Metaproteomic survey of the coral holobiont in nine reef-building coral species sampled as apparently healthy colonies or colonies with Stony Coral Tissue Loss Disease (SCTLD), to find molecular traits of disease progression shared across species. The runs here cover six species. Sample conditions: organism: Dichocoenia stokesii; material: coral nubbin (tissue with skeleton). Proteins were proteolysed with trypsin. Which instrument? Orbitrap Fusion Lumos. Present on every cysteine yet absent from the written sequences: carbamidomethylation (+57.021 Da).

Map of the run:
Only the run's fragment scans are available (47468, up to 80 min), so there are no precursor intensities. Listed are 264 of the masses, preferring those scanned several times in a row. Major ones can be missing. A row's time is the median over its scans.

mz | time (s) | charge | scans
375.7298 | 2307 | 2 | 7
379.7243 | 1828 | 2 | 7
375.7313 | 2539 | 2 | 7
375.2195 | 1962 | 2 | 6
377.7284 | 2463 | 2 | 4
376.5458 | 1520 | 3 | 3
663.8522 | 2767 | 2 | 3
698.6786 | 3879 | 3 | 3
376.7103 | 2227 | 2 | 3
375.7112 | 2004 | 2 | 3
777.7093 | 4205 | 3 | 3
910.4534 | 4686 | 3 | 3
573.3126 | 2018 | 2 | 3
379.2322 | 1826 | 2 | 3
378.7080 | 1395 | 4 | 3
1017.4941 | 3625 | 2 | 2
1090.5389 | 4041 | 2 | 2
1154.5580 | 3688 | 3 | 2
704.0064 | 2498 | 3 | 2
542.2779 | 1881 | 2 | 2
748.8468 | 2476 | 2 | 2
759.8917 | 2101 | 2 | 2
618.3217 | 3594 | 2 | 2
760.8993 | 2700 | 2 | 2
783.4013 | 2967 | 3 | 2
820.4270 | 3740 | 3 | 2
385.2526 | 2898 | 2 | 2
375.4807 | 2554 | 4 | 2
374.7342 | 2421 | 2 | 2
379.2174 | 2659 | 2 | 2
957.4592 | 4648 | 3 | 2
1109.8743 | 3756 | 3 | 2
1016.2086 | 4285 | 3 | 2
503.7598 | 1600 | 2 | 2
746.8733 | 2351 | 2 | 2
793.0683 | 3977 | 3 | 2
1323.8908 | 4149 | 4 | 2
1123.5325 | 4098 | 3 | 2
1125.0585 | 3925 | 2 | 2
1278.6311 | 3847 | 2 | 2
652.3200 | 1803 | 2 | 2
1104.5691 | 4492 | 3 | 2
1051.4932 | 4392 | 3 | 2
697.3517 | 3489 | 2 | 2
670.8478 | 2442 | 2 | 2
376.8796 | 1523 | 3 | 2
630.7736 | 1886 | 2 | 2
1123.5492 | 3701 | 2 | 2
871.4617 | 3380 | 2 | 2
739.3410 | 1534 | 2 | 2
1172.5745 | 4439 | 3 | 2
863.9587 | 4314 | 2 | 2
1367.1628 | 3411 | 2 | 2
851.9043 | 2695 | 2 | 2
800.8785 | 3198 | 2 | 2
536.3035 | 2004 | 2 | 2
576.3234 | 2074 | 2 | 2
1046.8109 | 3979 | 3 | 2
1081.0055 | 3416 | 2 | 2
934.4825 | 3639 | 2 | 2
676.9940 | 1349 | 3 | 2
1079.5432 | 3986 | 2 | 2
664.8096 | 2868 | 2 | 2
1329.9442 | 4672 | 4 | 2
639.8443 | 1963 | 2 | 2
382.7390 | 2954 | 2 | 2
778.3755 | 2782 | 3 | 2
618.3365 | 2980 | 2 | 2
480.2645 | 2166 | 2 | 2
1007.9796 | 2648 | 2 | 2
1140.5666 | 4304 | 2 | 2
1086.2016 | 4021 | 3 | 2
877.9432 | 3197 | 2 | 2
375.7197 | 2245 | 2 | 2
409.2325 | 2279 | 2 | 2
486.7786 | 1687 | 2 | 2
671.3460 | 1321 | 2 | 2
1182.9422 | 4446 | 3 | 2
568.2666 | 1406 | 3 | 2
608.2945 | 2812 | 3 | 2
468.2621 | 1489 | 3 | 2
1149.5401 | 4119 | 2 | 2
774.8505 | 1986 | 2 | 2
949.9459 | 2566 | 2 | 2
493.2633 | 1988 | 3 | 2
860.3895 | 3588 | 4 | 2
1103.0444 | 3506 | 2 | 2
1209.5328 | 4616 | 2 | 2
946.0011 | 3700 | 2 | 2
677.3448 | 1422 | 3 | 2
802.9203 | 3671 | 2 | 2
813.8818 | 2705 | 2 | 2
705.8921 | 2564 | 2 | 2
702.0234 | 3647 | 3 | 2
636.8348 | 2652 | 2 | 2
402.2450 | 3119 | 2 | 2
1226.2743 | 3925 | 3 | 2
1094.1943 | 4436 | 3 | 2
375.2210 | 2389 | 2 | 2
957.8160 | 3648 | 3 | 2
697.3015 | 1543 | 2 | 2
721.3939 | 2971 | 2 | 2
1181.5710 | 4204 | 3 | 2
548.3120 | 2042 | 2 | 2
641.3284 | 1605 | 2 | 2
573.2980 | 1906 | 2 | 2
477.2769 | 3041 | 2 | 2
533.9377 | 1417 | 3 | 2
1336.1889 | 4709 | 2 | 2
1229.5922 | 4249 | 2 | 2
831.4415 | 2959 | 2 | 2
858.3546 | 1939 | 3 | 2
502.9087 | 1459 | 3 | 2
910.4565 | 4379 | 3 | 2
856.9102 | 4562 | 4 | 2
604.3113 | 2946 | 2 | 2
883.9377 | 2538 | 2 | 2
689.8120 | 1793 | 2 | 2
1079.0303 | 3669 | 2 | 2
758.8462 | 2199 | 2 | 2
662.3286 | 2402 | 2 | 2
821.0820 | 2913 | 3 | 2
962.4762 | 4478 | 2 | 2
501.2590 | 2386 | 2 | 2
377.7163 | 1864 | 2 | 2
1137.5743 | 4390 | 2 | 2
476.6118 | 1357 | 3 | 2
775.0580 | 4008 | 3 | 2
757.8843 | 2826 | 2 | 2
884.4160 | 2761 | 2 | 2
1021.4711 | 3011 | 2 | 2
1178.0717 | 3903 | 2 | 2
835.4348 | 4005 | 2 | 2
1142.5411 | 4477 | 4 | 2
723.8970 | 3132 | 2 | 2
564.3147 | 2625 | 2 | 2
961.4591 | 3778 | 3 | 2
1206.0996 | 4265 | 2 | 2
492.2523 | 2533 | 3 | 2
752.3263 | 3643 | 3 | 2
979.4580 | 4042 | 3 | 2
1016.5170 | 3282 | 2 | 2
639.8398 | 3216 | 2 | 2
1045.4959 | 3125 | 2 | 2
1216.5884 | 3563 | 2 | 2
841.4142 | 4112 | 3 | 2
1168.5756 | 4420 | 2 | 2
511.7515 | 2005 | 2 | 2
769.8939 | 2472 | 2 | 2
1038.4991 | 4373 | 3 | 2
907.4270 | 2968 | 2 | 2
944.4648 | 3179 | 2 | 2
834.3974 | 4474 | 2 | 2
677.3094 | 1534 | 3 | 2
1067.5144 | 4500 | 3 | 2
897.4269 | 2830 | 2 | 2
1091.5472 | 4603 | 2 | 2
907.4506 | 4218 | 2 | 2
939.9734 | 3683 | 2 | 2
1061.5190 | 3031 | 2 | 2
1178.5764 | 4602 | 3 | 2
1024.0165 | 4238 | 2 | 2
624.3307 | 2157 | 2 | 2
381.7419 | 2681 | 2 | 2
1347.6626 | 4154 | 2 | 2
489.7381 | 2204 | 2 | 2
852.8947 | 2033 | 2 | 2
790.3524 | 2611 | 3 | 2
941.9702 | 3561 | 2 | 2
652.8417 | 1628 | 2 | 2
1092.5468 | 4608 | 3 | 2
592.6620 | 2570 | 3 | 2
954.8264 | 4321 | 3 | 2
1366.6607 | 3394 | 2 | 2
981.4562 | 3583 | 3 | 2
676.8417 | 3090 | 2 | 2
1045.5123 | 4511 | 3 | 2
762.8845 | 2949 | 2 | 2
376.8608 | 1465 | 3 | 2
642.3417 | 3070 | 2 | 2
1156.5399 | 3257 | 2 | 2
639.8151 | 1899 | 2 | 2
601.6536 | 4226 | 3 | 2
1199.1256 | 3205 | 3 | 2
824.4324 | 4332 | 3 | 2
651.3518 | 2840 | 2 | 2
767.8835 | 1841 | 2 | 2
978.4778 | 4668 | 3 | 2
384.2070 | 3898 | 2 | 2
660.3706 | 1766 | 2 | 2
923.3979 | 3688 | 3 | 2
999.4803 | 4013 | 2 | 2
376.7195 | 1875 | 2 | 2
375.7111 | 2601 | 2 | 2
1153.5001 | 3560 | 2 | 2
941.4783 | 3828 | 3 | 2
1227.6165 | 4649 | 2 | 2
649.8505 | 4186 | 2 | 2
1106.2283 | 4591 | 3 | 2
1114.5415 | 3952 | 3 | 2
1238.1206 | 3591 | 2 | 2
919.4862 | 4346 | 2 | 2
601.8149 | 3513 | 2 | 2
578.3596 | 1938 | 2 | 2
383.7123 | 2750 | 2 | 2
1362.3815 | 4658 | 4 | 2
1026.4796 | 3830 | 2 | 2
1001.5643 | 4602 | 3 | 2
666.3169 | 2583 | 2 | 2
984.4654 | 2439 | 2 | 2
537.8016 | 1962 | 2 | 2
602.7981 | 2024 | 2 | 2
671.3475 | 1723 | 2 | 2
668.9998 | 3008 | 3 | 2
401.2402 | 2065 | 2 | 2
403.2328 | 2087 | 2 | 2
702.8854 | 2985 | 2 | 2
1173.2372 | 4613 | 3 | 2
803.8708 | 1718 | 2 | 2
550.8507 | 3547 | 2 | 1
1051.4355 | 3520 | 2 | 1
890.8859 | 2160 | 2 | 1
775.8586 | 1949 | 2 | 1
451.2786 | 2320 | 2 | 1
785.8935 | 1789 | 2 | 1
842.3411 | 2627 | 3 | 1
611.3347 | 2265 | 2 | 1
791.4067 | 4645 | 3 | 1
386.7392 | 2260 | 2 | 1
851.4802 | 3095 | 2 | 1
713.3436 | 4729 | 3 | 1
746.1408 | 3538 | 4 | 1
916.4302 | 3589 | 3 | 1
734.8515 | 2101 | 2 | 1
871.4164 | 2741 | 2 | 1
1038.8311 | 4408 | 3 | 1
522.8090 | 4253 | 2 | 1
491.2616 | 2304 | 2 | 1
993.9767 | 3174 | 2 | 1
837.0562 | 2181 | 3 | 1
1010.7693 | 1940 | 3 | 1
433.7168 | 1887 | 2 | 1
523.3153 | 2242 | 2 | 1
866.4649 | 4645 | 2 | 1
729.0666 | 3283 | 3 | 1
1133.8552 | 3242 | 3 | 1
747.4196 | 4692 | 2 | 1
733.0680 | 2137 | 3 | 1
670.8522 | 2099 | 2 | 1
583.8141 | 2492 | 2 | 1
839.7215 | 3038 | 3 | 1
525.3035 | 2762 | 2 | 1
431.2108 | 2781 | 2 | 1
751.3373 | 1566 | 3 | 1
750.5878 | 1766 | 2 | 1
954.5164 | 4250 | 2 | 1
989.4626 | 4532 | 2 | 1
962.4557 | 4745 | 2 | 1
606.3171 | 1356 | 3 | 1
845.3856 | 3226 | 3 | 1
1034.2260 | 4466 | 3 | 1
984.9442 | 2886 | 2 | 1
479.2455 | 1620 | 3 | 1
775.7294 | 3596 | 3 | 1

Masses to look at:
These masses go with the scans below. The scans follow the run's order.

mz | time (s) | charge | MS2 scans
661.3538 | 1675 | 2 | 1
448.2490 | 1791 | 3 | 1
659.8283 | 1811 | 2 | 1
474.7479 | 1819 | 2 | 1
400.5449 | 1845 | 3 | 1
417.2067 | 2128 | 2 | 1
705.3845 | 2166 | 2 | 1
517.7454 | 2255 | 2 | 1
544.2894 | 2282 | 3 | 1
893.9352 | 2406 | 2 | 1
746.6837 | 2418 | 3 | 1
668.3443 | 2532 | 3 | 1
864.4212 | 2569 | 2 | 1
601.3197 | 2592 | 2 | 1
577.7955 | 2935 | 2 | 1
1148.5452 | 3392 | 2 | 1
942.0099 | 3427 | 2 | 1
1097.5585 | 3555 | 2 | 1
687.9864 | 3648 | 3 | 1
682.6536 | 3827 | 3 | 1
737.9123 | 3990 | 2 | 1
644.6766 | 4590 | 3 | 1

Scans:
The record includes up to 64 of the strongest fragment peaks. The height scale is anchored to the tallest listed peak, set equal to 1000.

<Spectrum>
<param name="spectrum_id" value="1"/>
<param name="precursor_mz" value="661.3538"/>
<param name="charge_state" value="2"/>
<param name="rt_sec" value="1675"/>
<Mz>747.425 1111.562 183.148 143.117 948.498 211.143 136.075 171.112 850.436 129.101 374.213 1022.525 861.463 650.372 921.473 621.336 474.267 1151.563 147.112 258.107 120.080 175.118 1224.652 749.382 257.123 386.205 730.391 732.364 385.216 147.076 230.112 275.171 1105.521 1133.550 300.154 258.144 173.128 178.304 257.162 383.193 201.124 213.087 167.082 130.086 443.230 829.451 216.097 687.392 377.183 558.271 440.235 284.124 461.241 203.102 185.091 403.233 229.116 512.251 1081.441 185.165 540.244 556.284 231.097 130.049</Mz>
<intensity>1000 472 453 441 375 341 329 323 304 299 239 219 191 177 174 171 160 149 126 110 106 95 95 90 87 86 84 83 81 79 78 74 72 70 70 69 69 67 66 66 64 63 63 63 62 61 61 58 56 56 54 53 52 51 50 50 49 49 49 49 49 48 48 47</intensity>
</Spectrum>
Proposed peptide: PLYSNPPIHGAR (high)
Explained peaks: y1 +R = 175.118, y4 +HGA = 440.235, y6 +PI = 650.372, y7 +P = 747.425, y8 +N = 861.463, y9 +S = 948.498, y10 +Y = 1111.562, y10++ = 556.284, y11 +L = 1224.652, b2 +PL = 211.143, b4 +YS = 461.241, y7-NH3 = 730.391, b4-H2O = 443.230, a2 = 183.148, imm. Y = 136.075

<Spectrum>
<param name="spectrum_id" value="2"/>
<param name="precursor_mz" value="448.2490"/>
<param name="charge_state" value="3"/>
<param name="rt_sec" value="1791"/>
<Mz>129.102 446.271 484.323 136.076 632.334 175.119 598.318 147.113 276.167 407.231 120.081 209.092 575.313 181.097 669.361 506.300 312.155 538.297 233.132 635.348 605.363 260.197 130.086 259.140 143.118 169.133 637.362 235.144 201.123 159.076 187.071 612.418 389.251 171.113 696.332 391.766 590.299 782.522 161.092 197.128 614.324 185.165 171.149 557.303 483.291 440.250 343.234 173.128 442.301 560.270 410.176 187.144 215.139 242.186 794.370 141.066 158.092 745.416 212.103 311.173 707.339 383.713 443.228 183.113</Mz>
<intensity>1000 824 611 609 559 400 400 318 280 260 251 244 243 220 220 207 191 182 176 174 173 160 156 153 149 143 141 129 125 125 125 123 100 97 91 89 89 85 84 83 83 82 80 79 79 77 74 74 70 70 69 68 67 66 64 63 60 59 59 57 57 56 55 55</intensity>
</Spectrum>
Proposed peptide: GTKPVDLGEGITR (high)
Explained peaks: y1 +R = 175.119, y2 +T = 276.167, y3 +I = 389.251, y4 +G = 446.271, y5 +E = 575.313, y6 +G = 632.334, y7 +L = 745.416, b2 +GT = 159.076, b5 +KPV = 483.291, b6 +D = 598.318, y1-NH3 = 158.092, y2-NH3 = 259.140, y5-H2O = 557.303, y6-H2O = 614.324, b2-H2O = 141.066, PVD internal = 312.155, KPVD internal = 440.250

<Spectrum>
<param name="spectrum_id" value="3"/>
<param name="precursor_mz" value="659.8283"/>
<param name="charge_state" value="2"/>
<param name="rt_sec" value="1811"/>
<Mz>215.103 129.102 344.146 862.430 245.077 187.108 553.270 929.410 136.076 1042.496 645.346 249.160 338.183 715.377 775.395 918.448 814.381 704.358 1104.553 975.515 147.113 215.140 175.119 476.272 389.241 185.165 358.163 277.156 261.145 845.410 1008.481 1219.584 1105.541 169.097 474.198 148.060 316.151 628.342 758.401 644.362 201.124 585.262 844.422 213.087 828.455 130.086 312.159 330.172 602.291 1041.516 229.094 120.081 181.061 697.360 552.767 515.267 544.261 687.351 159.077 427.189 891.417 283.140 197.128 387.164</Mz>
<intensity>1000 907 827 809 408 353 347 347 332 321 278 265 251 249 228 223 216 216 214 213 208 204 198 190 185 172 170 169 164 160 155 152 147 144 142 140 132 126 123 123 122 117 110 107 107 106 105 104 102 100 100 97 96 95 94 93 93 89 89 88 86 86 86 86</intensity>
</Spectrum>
Proposed peptide: VDELSANNSKLE (high)
Explained peaks: y1 +E = 148.060, y2 +L = 261.145, y3 +K = 389.241, y4 +S = 476.272, y6 +NN = 704.358, y7 +A = 775.395, y8 +S = 862.430, y9 +L = 975.515, y10 +E = 1104.553, y11 +D = 1219.584, b2 +VD = 215.103, b3 +E = 344.146, b5 +LS = 544.261, y8-H2O = 844.422, y8-NH3 = 845.410, a2 = 187.108, a3 = 316.151, DEL internal = 358.163, SANN internal = 387.164

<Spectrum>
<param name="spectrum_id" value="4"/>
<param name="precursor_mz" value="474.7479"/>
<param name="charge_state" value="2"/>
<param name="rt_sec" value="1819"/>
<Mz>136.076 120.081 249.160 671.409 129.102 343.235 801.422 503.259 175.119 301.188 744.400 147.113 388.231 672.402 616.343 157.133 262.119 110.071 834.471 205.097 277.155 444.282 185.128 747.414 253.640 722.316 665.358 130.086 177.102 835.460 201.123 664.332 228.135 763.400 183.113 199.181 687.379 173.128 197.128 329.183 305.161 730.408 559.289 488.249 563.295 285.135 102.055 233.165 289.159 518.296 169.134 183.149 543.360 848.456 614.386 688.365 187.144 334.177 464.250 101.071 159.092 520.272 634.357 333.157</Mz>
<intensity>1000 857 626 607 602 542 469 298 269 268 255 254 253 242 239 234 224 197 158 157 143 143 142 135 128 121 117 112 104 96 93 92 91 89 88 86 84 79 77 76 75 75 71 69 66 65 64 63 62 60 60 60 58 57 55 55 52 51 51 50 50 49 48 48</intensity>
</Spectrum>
Proposed peptide: not identified

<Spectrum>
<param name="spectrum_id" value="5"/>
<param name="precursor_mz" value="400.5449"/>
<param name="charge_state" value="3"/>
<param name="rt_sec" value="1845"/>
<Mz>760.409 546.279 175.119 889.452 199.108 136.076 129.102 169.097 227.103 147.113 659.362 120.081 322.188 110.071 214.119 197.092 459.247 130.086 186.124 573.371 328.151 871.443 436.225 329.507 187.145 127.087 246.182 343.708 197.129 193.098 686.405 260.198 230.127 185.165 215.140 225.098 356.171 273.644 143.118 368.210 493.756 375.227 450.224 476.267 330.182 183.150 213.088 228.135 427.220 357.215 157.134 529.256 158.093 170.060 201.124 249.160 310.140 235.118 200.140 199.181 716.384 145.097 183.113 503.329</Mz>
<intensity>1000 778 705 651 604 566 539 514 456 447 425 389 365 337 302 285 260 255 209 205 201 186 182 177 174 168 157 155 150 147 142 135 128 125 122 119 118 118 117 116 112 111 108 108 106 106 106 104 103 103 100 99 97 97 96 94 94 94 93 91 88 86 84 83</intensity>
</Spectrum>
Proposed peptide: VNPETLSHFR (high)
Explained peaks: y1 +R = 175.119, y2 +F = 322.188, y3 +H = 459.247, y3++ = 230.127, y4 +S = 546.279, y4++ = 273.644, y5 +L = 659.362, y5++ = 330.182, y6 +T = 760.409, y7 +E = 889.452, y8++ +P = 493.756, y8+++ = 329.507, b2 +VN = 214.119, y1-NH3 = 158.093, y4-NH3 = 529.256, y7-H2O = 871.443, y7-H2O++ = 436.225, b2-NH3 = 197.092, a2 = 186.124, LS-H2O internal = 183.113, TL-CO internal = 187.145, TL-H2O internal = 197.129, PE-CO internal = 199.108, LS internal = 201.124, TL internal = 215.140, SH internal = 225.098, PE internal = 227.103, PET-H2O internal = 310.140, PET internal = 328.151, imm. H = 110.071, imm. F = 120.081

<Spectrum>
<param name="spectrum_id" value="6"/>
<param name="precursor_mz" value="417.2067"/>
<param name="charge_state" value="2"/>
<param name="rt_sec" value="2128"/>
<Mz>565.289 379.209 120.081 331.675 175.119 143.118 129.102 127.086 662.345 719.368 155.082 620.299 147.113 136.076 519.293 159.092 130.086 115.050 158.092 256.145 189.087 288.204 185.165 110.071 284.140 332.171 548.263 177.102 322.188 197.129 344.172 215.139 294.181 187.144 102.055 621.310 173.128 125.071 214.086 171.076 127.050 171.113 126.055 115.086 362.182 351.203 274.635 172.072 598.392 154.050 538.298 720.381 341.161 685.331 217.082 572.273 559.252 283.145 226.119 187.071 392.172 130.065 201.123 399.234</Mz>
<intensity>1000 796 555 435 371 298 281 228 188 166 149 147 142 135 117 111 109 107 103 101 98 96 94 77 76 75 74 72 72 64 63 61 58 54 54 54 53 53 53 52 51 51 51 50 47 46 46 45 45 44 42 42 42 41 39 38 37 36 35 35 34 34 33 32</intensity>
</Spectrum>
Proposed peptide: GGGPWGFR (high)
Explained peaks: y1 +R = 175.119, y2 +F = 322.188, y3 +G = 379.209, y4 +W = 565.289, y4++ = 283.145, y5 +P = 662.345, y5++ = 331.675, y6 +G = 719.368, b2 +GG = 115.050, b3 +G = 172.072, y1-NH3 = 158.092, y3-NH3 = 362.182, y4-NH3 = 548.263, y4-NH3++ = 274.635, GP-CO internal = 127.086, GP internal = 155.082, PW-CO internal = 256.145, PW internal = 284.140, GPW internal = 341.161, imm. F = 120.081, imm. W = 159.092

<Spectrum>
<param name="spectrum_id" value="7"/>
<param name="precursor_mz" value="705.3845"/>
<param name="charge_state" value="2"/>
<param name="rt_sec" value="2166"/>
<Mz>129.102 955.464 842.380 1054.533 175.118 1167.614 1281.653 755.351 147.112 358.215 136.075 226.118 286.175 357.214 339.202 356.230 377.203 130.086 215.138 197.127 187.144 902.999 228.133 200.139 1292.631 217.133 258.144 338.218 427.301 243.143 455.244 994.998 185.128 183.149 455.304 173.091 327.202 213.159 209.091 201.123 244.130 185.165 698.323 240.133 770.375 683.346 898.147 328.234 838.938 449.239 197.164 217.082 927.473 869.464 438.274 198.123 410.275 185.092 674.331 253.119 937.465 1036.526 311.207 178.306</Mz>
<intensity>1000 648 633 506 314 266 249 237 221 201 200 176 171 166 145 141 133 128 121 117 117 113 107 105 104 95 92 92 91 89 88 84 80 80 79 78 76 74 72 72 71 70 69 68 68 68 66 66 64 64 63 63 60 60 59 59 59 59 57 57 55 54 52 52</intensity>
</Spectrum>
Proposed peptide: KNIVLSGGSTMFR (high)
Explained peaks: y1 +R = 175.118, y6 = 698.323, y7 +G = 755.351, y8 +S = 842.380, y9 +L = 955.464, y10 +V = 1054.533, y11 +I = 1167.614, y12 +N = 1281.653, b2 +KN = 243.143, b3 +I = 356.230, b4 +V = 455.304, y9-H2O = 937.465, y10-H2O = 1036.526, b2-NH3 = 226.118, b3-H2O = 338.218, b3-NH3 = 339.202, b4-NH3 = 438.274, a3 = 328.234, a4 = 427.301, IV-CO internal = 185.165, NI-CO internal = 200.139, LS internal = 201.123, IV internal = 213.159, NI internal = 228.133, LSG-H2O internal = 240.133, LSG internal = 258.144, NIV internal = 327.202, VLSG internal = 357.214

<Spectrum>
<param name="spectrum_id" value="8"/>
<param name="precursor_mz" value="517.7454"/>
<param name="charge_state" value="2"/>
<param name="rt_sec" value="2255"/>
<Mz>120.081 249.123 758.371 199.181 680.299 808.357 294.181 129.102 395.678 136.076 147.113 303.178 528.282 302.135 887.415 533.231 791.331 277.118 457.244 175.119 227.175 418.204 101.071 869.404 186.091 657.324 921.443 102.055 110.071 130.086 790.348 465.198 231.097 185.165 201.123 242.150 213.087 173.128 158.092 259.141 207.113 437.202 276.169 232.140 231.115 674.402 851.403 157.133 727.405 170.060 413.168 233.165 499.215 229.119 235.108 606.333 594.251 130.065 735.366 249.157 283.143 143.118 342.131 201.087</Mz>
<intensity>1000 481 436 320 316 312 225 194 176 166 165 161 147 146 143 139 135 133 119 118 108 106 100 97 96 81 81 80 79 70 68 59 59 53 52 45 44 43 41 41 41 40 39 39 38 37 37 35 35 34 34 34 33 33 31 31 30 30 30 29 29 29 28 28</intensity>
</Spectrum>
Proposed peptide: FETEAYFK (high)
Explained peaks: y1 +K = 147.113, y2 +F = 294.181, y3 +Y = 457.244, y4 +A = 528.282, y5 +E = 657.324, y6 +T = 758.371, y7 +E = 887.415, b2 +FE = 277.118, y1-H2O = 129.102, y1-NH3 = 130.086, y2-H2O = 276.169, y7-H2O = 869.404, a2 = 249.123, EA internal = 201.087, AY-CO internal = 207.113, ET-H2O internal = 213.087, ET internal = 231.097, AY internal = 235.108, TEA internal = 302.135, TEAY internal = 465.198, imm. E = 102.055, imm. F = 120.081, imm. Y = 136.076

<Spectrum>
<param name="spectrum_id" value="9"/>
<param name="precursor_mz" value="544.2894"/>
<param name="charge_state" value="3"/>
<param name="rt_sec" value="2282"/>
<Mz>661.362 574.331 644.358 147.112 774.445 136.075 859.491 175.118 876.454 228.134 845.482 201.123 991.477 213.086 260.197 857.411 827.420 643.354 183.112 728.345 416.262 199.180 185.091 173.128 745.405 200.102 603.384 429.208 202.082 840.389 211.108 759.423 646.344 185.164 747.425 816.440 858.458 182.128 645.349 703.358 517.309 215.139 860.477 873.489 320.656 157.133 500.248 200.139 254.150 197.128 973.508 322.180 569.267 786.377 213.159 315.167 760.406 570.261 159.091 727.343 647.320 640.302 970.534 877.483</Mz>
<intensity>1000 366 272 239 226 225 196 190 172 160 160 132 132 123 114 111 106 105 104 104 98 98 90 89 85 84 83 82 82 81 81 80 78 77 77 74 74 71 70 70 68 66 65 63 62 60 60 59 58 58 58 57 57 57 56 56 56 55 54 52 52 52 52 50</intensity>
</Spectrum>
Proposed peptide: NSLNASAQAISGTGALR (high)
Explained peaks: y1 +R = 175.118, y4 +GAL = 416.262, y5 +T = 517.309, y6 +G = 574.331, y7 +S = 661.362, y8 +I = 774.445, y9 +A = 845.482, b2 +NS = 202.082, b3 +L = 315.167, b4 +N = 429.208, b5 +A = 500.248, b8 +SAQ = 786.377, b9 +A = 857.411, y7-H2O = 643.354, y7-H2O++ = 322.180, b6-H2O = 569.267, b7-H2O = 640.302, b9-NH3 = 840.389, SL-CO internal = 173.128, SL-H2O internal = 183.112, AQ internal = 200.102, LN-CO internal = 200.139, SL internal = 201.123, LN internal = 228.134

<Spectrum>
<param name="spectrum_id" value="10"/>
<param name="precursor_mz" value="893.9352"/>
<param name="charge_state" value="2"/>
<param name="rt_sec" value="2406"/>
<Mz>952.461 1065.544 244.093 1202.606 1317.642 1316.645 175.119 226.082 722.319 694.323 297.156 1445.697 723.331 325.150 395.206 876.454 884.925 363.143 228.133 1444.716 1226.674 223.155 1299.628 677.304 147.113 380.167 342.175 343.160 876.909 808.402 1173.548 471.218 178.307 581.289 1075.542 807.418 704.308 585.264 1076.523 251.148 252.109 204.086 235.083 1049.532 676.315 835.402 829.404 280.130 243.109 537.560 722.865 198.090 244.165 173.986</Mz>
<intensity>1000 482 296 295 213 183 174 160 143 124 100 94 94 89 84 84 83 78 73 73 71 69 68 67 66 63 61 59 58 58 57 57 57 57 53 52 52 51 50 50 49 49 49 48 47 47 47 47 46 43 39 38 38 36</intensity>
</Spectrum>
Proposed peptide: ENVQNHIGSLNWGYR (high)
Explained peaks: y1 +R = 175.119, y3 +GY = 395.206, y4 +W = 581.289, y6 +LN = 808.402, y8 +GS = 952.461, y9 +I = 1065.544, y10 +H = 1202.606, y11 +N = 1316.645, y12 +Q = 1444.716, y12++ = 722.865, y14++ +NV = 829.404, b2 +EN = 244.093, b3 +V = 343.160, b4 +Q = 471.218, b5 +N = 585.264, b6 +H = 722.319, b7 +I = 835.402, y11-NH3 = 1299.628, b2-H2O = 226.082, b3-H2O = 325.150, b6-H2O = 704.308, a6 = 694.323, p-H2O++ = 884.925, HI-CO internal = 223.155, VQ internal = 228.133, QN internal = 243.109, HI internal = 251.148, NH internal = 252.109, NVQ internal = 342.175, QNH internal = 380.167, y11 M+1 = 1317.642

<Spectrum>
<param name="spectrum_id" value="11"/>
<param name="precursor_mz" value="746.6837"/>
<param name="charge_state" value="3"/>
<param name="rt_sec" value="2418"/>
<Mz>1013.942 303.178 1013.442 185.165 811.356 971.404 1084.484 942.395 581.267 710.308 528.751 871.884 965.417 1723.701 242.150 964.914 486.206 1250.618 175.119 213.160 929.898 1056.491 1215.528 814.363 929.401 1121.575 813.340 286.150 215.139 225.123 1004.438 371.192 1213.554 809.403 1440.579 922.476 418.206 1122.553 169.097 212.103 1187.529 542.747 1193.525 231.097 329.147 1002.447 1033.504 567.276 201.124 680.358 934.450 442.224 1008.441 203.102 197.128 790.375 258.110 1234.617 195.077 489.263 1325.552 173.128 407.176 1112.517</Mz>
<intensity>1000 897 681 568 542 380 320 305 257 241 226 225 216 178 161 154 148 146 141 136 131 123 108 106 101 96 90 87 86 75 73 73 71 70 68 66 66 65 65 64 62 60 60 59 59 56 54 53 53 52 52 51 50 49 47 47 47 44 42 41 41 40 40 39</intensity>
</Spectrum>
Proposed peptide: LVPADDREETGLMTEYDQR (high)
Explained peaks: y1 +R = 175.119, y2 +Q = 303.178, y3 +D = 418.206, y4 +Y = 581.267, y5 +E = 710.308, y6 +T = 811.356, y7 +M = 942.395, y9 +GL = 1112.517, y10 +T = 1213.554, y13++ +REE = 814.363, y14++ +D = 871.884, y15++ +D = 929.401, y16++ +A = 964.914, y17++ +P = 1013.442, b2 +LV = 213.160, y2-NH3 = 286.150, y11-NH3 = 1325.552, y17-H2O++ = 1004.438, a2 = 185.165, PA internal = 169.097, VP internal = 197.128, ET-CO internal = 203.102, ET internal = 231.097, y15++ M+1 = 929.898, y16++ M+1 = 965.417, y17++ M+1 = 1013.942

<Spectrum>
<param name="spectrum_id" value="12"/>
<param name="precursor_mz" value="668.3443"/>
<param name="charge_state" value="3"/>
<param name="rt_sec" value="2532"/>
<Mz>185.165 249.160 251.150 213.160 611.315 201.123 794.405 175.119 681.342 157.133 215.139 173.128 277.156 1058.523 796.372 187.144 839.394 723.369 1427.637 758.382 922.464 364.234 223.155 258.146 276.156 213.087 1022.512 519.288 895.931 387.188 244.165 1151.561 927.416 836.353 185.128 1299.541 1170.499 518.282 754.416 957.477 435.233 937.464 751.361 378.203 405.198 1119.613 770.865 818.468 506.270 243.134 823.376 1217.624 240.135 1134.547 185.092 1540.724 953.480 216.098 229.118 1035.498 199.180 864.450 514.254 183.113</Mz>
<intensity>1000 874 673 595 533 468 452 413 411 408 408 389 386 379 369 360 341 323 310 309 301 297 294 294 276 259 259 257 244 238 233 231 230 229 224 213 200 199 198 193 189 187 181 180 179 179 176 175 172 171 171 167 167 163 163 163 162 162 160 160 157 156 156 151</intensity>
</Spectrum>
Proposed peptide: VILHLKDDQMEYLEEK (high)
Explained peaks: y2 +EK = 276.156, y3 +E = 405.198, y4 +L = 518.282, y5 +Y = 681.342, y10 = 1299.541, y11 +K = 1427.637, y12 +L = 1540.724, y12++ = 770.865, y13++ +H = 839.394, y14++ +L = 895.931, b2 +VI = 213.160, y2-H2O = 258.146, y3-H2O = 387.188, a2 = 185.165, ILH internal = 364.234

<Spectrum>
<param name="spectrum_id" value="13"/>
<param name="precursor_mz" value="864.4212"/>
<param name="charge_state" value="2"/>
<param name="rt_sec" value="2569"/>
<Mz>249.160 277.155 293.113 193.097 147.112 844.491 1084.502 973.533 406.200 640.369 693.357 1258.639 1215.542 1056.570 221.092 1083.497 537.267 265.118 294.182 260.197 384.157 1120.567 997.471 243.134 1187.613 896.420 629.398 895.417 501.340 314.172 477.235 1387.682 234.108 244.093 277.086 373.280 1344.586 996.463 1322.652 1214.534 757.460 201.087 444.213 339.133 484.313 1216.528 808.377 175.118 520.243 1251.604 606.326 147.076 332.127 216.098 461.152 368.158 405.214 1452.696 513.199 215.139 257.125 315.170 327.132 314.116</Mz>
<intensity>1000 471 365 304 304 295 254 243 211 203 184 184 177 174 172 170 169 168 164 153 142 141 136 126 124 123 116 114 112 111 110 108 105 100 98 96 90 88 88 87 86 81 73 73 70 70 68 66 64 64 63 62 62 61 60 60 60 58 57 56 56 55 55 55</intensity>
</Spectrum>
Proposed peptide: YLEAMM(ox)ESQQQLIK (high)
Explained peaks: y1 +K = 147.112, y2 +I = 260.197, y3 +L = 373.280, y4 +Q = 501.340, y5 +Q = 629.398, y6 +Q = 757.460, y7 +S = 844.491, y8 +E = 973.533, y9 +M(ox) = 1120.567, y10 +M = 1251.604, y11 +A = 1322.652, b2 +YL = 277.155, b3 +E = 406.200, b4 +A = 477.235, y4-NH3 = 484.313, y9-CH4SO = 1056.570, y10-CH4SO = 1187.613, y11-CH4SO = 1258.639, y12-CH4SO = 1387.682, a2 = 249.160, EAM-H2O internal = 314.116, LEA internal = 314.172, EAM internal = 332.127

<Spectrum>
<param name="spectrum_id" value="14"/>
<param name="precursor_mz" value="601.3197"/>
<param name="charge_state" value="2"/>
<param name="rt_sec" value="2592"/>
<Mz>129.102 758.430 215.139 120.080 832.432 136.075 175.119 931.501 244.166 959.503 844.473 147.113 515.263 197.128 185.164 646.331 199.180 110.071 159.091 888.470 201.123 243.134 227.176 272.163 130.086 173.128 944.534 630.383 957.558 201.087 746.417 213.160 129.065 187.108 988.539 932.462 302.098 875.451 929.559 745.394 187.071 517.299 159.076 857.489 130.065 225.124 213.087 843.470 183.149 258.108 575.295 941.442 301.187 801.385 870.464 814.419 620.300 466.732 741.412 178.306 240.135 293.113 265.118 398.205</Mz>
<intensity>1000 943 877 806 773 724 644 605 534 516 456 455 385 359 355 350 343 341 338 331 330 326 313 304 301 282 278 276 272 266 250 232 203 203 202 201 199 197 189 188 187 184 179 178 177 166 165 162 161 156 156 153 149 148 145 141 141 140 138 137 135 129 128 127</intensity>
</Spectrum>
Proposed peptide: ELAEELEQIK (high)
Explained peaks: y1 +K = 147.113, y4 +EQI = 517.299, y5 +L = 630.383, y7 +EE = 888.470, y8 +A = 959.503, b2 +EL = 243.134, y1-H2O = 129.102, y1-NH3 = 130.086, y6-H2O = 741.412, y7-H2O = 870.464, b2-H2O = 225.124, a2 = 215.139

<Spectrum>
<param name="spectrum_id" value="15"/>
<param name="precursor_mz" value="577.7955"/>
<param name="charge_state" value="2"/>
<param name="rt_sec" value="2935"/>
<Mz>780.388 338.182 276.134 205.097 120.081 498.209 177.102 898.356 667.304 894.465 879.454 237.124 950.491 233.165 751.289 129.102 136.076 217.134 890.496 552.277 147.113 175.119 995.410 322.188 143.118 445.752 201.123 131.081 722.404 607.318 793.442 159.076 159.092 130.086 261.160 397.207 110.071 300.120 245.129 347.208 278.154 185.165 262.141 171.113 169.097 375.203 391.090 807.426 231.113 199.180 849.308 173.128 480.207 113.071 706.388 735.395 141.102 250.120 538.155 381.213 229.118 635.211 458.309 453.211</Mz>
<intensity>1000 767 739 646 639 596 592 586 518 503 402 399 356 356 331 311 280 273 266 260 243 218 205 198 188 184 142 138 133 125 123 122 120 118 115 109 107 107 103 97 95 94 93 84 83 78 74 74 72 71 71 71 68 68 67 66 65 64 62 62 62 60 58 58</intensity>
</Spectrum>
Proposed peptide: GFAVLDVN(deam)YR (high)
Explained peaks: y1 +R = 175.119, y2 +Y = 338.182, y3 +N(deam) = 453.211, y4 +V = 552.277, y5 +D = 667.304, y6 +L = 780.388, y7 +V = 879.454, y8 +A = 950.491, b2 +GF = 205.097, b3 +A = 276.134, b4 +V = 375.203, a2 = 177.102, a4 = 347.208, AV-CO internal = 143.118, AV internal = 171.113, LD-CO internal = 201.123, LD internal = 229.118, imm. F = 120.081, imm. Y = 136.076

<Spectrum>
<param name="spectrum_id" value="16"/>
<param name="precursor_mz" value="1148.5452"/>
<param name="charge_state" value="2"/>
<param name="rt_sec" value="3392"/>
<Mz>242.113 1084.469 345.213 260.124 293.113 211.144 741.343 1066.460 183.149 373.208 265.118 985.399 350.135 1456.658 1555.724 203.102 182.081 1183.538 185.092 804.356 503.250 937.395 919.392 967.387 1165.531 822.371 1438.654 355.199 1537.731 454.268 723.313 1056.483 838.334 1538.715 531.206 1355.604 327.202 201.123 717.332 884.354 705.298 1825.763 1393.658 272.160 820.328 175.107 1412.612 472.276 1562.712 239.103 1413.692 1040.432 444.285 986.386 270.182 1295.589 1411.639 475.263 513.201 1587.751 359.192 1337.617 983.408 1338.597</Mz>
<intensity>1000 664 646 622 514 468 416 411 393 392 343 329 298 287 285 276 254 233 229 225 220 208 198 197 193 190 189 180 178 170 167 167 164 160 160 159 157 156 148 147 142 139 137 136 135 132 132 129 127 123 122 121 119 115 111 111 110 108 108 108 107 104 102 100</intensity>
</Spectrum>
Proposed peptide: unassigned

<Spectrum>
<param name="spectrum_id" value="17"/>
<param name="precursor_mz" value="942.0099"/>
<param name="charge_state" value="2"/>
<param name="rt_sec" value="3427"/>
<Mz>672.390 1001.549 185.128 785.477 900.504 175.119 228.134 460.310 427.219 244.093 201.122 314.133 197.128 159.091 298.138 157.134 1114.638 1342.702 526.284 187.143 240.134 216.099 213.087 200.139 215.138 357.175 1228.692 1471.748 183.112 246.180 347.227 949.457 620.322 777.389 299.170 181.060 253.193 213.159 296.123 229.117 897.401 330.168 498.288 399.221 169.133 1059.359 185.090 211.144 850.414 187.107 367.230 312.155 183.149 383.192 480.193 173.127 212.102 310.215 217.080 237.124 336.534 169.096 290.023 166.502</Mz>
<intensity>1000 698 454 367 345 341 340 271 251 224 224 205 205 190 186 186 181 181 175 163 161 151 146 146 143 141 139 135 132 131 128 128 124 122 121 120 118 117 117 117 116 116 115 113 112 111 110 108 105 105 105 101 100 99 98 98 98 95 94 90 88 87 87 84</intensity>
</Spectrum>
Proposed peptide: none found

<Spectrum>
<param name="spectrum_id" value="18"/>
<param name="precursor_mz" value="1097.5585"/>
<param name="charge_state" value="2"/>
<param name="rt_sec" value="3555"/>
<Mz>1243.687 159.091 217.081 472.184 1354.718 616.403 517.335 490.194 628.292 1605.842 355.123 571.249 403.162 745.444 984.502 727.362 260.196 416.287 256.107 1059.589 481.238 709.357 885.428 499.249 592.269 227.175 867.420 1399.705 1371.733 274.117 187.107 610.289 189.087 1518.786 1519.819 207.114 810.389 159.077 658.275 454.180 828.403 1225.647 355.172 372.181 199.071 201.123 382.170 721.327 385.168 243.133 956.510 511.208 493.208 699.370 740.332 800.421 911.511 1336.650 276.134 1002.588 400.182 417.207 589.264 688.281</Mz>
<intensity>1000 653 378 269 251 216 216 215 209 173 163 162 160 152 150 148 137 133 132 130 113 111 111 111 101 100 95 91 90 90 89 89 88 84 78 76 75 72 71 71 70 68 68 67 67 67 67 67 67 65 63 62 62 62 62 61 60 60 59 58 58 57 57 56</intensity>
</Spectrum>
Proposed peptide: unassigned

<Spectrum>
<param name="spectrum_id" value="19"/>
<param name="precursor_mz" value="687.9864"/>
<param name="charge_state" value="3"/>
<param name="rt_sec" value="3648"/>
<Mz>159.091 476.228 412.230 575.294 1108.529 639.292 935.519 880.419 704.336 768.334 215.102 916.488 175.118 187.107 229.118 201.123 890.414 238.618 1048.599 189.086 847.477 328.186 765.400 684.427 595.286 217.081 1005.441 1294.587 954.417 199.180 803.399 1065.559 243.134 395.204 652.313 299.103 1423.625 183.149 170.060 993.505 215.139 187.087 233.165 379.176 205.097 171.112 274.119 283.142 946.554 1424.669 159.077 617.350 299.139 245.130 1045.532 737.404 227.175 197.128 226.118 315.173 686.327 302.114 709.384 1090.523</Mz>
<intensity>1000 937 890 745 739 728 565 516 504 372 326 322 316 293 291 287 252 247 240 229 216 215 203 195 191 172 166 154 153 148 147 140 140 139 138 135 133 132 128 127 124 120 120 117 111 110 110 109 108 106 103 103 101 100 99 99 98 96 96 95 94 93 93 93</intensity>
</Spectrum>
Proposed peptide: KFGFDGLDLDWEYPGM(ox)R (high)
Explained peaks: y1 +R = 175.118, y3 +GM(ox) = 379.176, y4 +P = 476.228, y4++ = 238.618, y5 +Y = 639.292, y6 +E = 768.334, y7 +W = 954.417, b5 = 595.286, b6 +G = 652.313, b7 +L = 765.400, b8 +D = 880.419, b9 +L = 993.505, b10 +D = 1108.529, y4-CH4SO = 412.230, y5-CH4SO = 575.294, y6-CH4SO = 704.336, y7-CH4SO = 890.414, y8-CH4SO = 1005.441, b10-H2O = 1090.523, imm. W = 159.091

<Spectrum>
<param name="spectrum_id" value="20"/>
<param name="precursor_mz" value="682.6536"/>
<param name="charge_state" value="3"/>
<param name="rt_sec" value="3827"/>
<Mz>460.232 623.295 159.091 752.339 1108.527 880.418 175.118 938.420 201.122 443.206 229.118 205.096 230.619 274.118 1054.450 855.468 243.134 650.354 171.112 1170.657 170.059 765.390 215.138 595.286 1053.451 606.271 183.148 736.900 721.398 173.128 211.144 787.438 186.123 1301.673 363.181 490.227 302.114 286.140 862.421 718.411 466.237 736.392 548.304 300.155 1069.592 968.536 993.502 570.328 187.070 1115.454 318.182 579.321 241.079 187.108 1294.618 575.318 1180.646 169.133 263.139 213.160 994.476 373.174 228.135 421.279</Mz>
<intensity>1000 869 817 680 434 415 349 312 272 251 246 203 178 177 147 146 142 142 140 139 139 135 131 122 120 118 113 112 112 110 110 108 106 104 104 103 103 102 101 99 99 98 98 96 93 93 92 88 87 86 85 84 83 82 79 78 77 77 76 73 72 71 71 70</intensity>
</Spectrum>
Compared with scan 19, this peptide measures about 16.00 Da lighter. Recurring here: scan 19's b5, b7, b8, b9, b10 and y1. Shifted by that mass, divided by the ion's charge: scan 19's y3 to 363.181, y4 to 460.232, y4++ to 230.619, y5 to 623.295, y6 to 752.339.
Proposed peptide: KFGFDGLDLDWEYPGMR (high)
Explained peaks: y1 +R = 175.118, y3 +GM = 363.181, y4 +P = 460.232, y4++ = 230.619, y5 +Y = 623.295, y6 +E = 752.339, y7 +W = 938.420, y8 +D = 1053.451, b5 = 595.286, b7 +GL = 765.390, b8 +D = 880.418, b9 +L = 993.502, b10 +D = 1108.527, b11 +W = 1294.618, y4-NH3 = 443.206, y5-NH3 = 606.271, GL internal = 171.112, LD-CO internal = 201.122, FG internal = 205.096, LD internal = 229.118, DW-CO internal = 274.118, DGL internal = 286.140, DW internal = 302.114, imm. W = 159.091, y8 M+1 = 1054.450

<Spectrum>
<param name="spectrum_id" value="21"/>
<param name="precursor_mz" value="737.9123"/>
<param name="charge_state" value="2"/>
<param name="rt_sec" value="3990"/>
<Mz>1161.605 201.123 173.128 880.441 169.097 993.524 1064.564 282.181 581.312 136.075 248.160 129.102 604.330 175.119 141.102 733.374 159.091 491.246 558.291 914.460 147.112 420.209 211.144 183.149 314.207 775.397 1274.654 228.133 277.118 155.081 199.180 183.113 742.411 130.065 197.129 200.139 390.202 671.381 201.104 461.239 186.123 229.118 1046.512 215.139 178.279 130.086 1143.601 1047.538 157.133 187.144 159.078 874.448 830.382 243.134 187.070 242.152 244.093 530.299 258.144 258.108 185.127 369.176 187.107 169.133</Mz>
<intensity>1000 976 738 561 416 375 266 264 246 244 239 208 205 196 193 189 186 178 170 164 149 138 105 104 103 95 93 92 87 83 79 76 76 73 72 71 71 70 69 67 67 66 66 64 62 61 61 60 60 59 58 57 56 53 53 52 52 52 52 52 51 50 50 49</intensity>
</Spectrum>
Proposed peptide: SLLPAIFELAGDTK (high)
Explained peaks: y1 +K = 147.112, y2 +T = 248.160, y4 +GD = 420.209, y5 +A = 491.246, y6 +L = 604.330, y7 +E = 733.374, y8 +F = 880.441, y9 +I = 993.524, y10 +A = 1064.564, y11 +P = 1161.605, y11++ = 581.312, b2 +SL = 201.123, b3 +L = 314.207, y1-H2O = 129.102, y1-NH3 = 130.086, y10-NH3 = 1047.538, y11-H2O = 1143.601, b2-H2O = 183.113, a2 = 173.128, PA-CO internal = 141.102, AI-CO internal = 157.133, PA internal = 169.097, LP-CO internal = 183.149, AI internal = 185.127, LP internal = 211.144, EL-CO internal = 215.139, EL internal = 243.134, AGD internal = 244.093, FE internal = 277.118, LPA internal = 282.181, IFE internal = 390.202, AIFE internal = 461.239, PAIFE internal = 558.291

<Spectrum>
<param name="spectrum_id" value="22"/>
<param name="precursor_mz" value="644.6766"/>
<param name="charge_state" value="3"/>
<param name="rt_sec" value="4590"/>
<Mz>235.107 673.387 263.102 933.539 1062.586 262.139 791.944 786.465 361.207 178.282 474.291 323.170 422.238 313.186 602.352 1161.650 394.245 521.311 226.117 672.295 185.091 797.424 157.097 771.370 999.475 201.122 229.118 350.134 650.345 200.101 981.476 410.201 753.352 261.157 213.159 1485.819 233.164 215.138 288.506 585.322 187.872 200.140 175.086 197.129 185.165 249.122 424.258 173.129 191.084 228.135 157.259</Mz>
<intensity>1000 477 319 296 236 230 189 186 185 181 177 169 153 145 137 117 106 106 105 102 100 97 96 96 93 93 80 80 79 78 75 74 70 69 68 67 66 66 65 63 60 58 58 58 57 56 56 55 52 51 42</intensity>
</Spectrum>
Proposed peptide: DFSPPQVVEFLAQLVDK (high)
Explained peaks: y2 +DK = 262.139, y3 +V = 361.207, y4 +L = 474.291, y5 +Q = 602.352, y6 +A = 673.387, y7 +L = 786.465, y8 +F = 933.539, y9 +E = 1062.586, y10 +V = 1161.650, y13 +PQV = 1485.819, y14++ +P = 791.944, b2 +DF = 263.102, b3 +S = 350.134, b6 +PPQ = 672.295, b7 +V = 771.370, b9 +VE = 999.475, y5-NH3 = 585.322, b7-H2O = 753.352, a2 = 235.107, SP-CO internal = 157.097, SP internal = 185.091, LV-CO internal = 185.165, AQ internal = 200.101, QV-CO internal = 200.140, VE-CO internal = 201.122, LV internal = 213.159, PQ internal = 226.117, QV internal = 228.135, VE internal = 229.118, FL-CO internal = 233.164, FL internal = 261.157, LAQ internal = 313.186, PPQ internal = 323.170, SPPQ internal = 410.201, PPQV internal = 422.238, PQVV internal = 424.258, PPQVV internal = 521.311, PPQVVE internal = 650.345

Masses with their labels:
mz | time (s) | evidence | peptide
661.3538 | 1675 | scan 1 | PLYSNPPIHGAR
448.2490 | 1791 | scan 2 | GTKPVDLGEGITR
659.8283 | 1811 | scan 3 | VDELSANNSKLE
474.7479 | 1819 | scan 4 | unlabelled
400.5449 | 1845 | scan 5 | VNPETLSHFR
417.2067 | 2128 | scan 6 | GGGPWGFR
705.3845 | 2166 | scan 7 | KNIVLSGGSTMFR
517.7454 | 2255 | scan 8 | FETEAYFK
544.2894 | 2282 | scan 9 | NSLNASAQAISGTGALR
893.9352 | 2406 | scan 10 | ENVQNHIGSLNWGYR
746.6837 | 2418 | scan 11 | LVPADDREETGLMTEYDQR
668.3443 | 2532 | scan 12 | VILHLKDDQMEYLEEK
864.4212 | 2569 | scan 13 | YLEAMM(ox)ESQQQLIK
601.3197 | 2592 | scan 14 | ELAEELEQIK
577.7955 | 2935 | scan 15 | GFAVLDVN(deam)YR
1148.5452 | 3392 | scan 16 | unlabelled
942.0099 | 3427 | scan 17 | unlabelled
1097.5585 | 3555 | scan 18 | unlabelled
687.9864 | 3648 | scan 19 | KFGFDGLDLDWEYPGM(ox)R
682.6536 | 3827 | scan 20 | KFGFDGLDLDWEYPGMR
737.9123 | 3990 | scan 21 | SLLPAIFELAGDTK
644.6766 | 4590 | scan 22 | DFSPPQVVEFLAQLVDK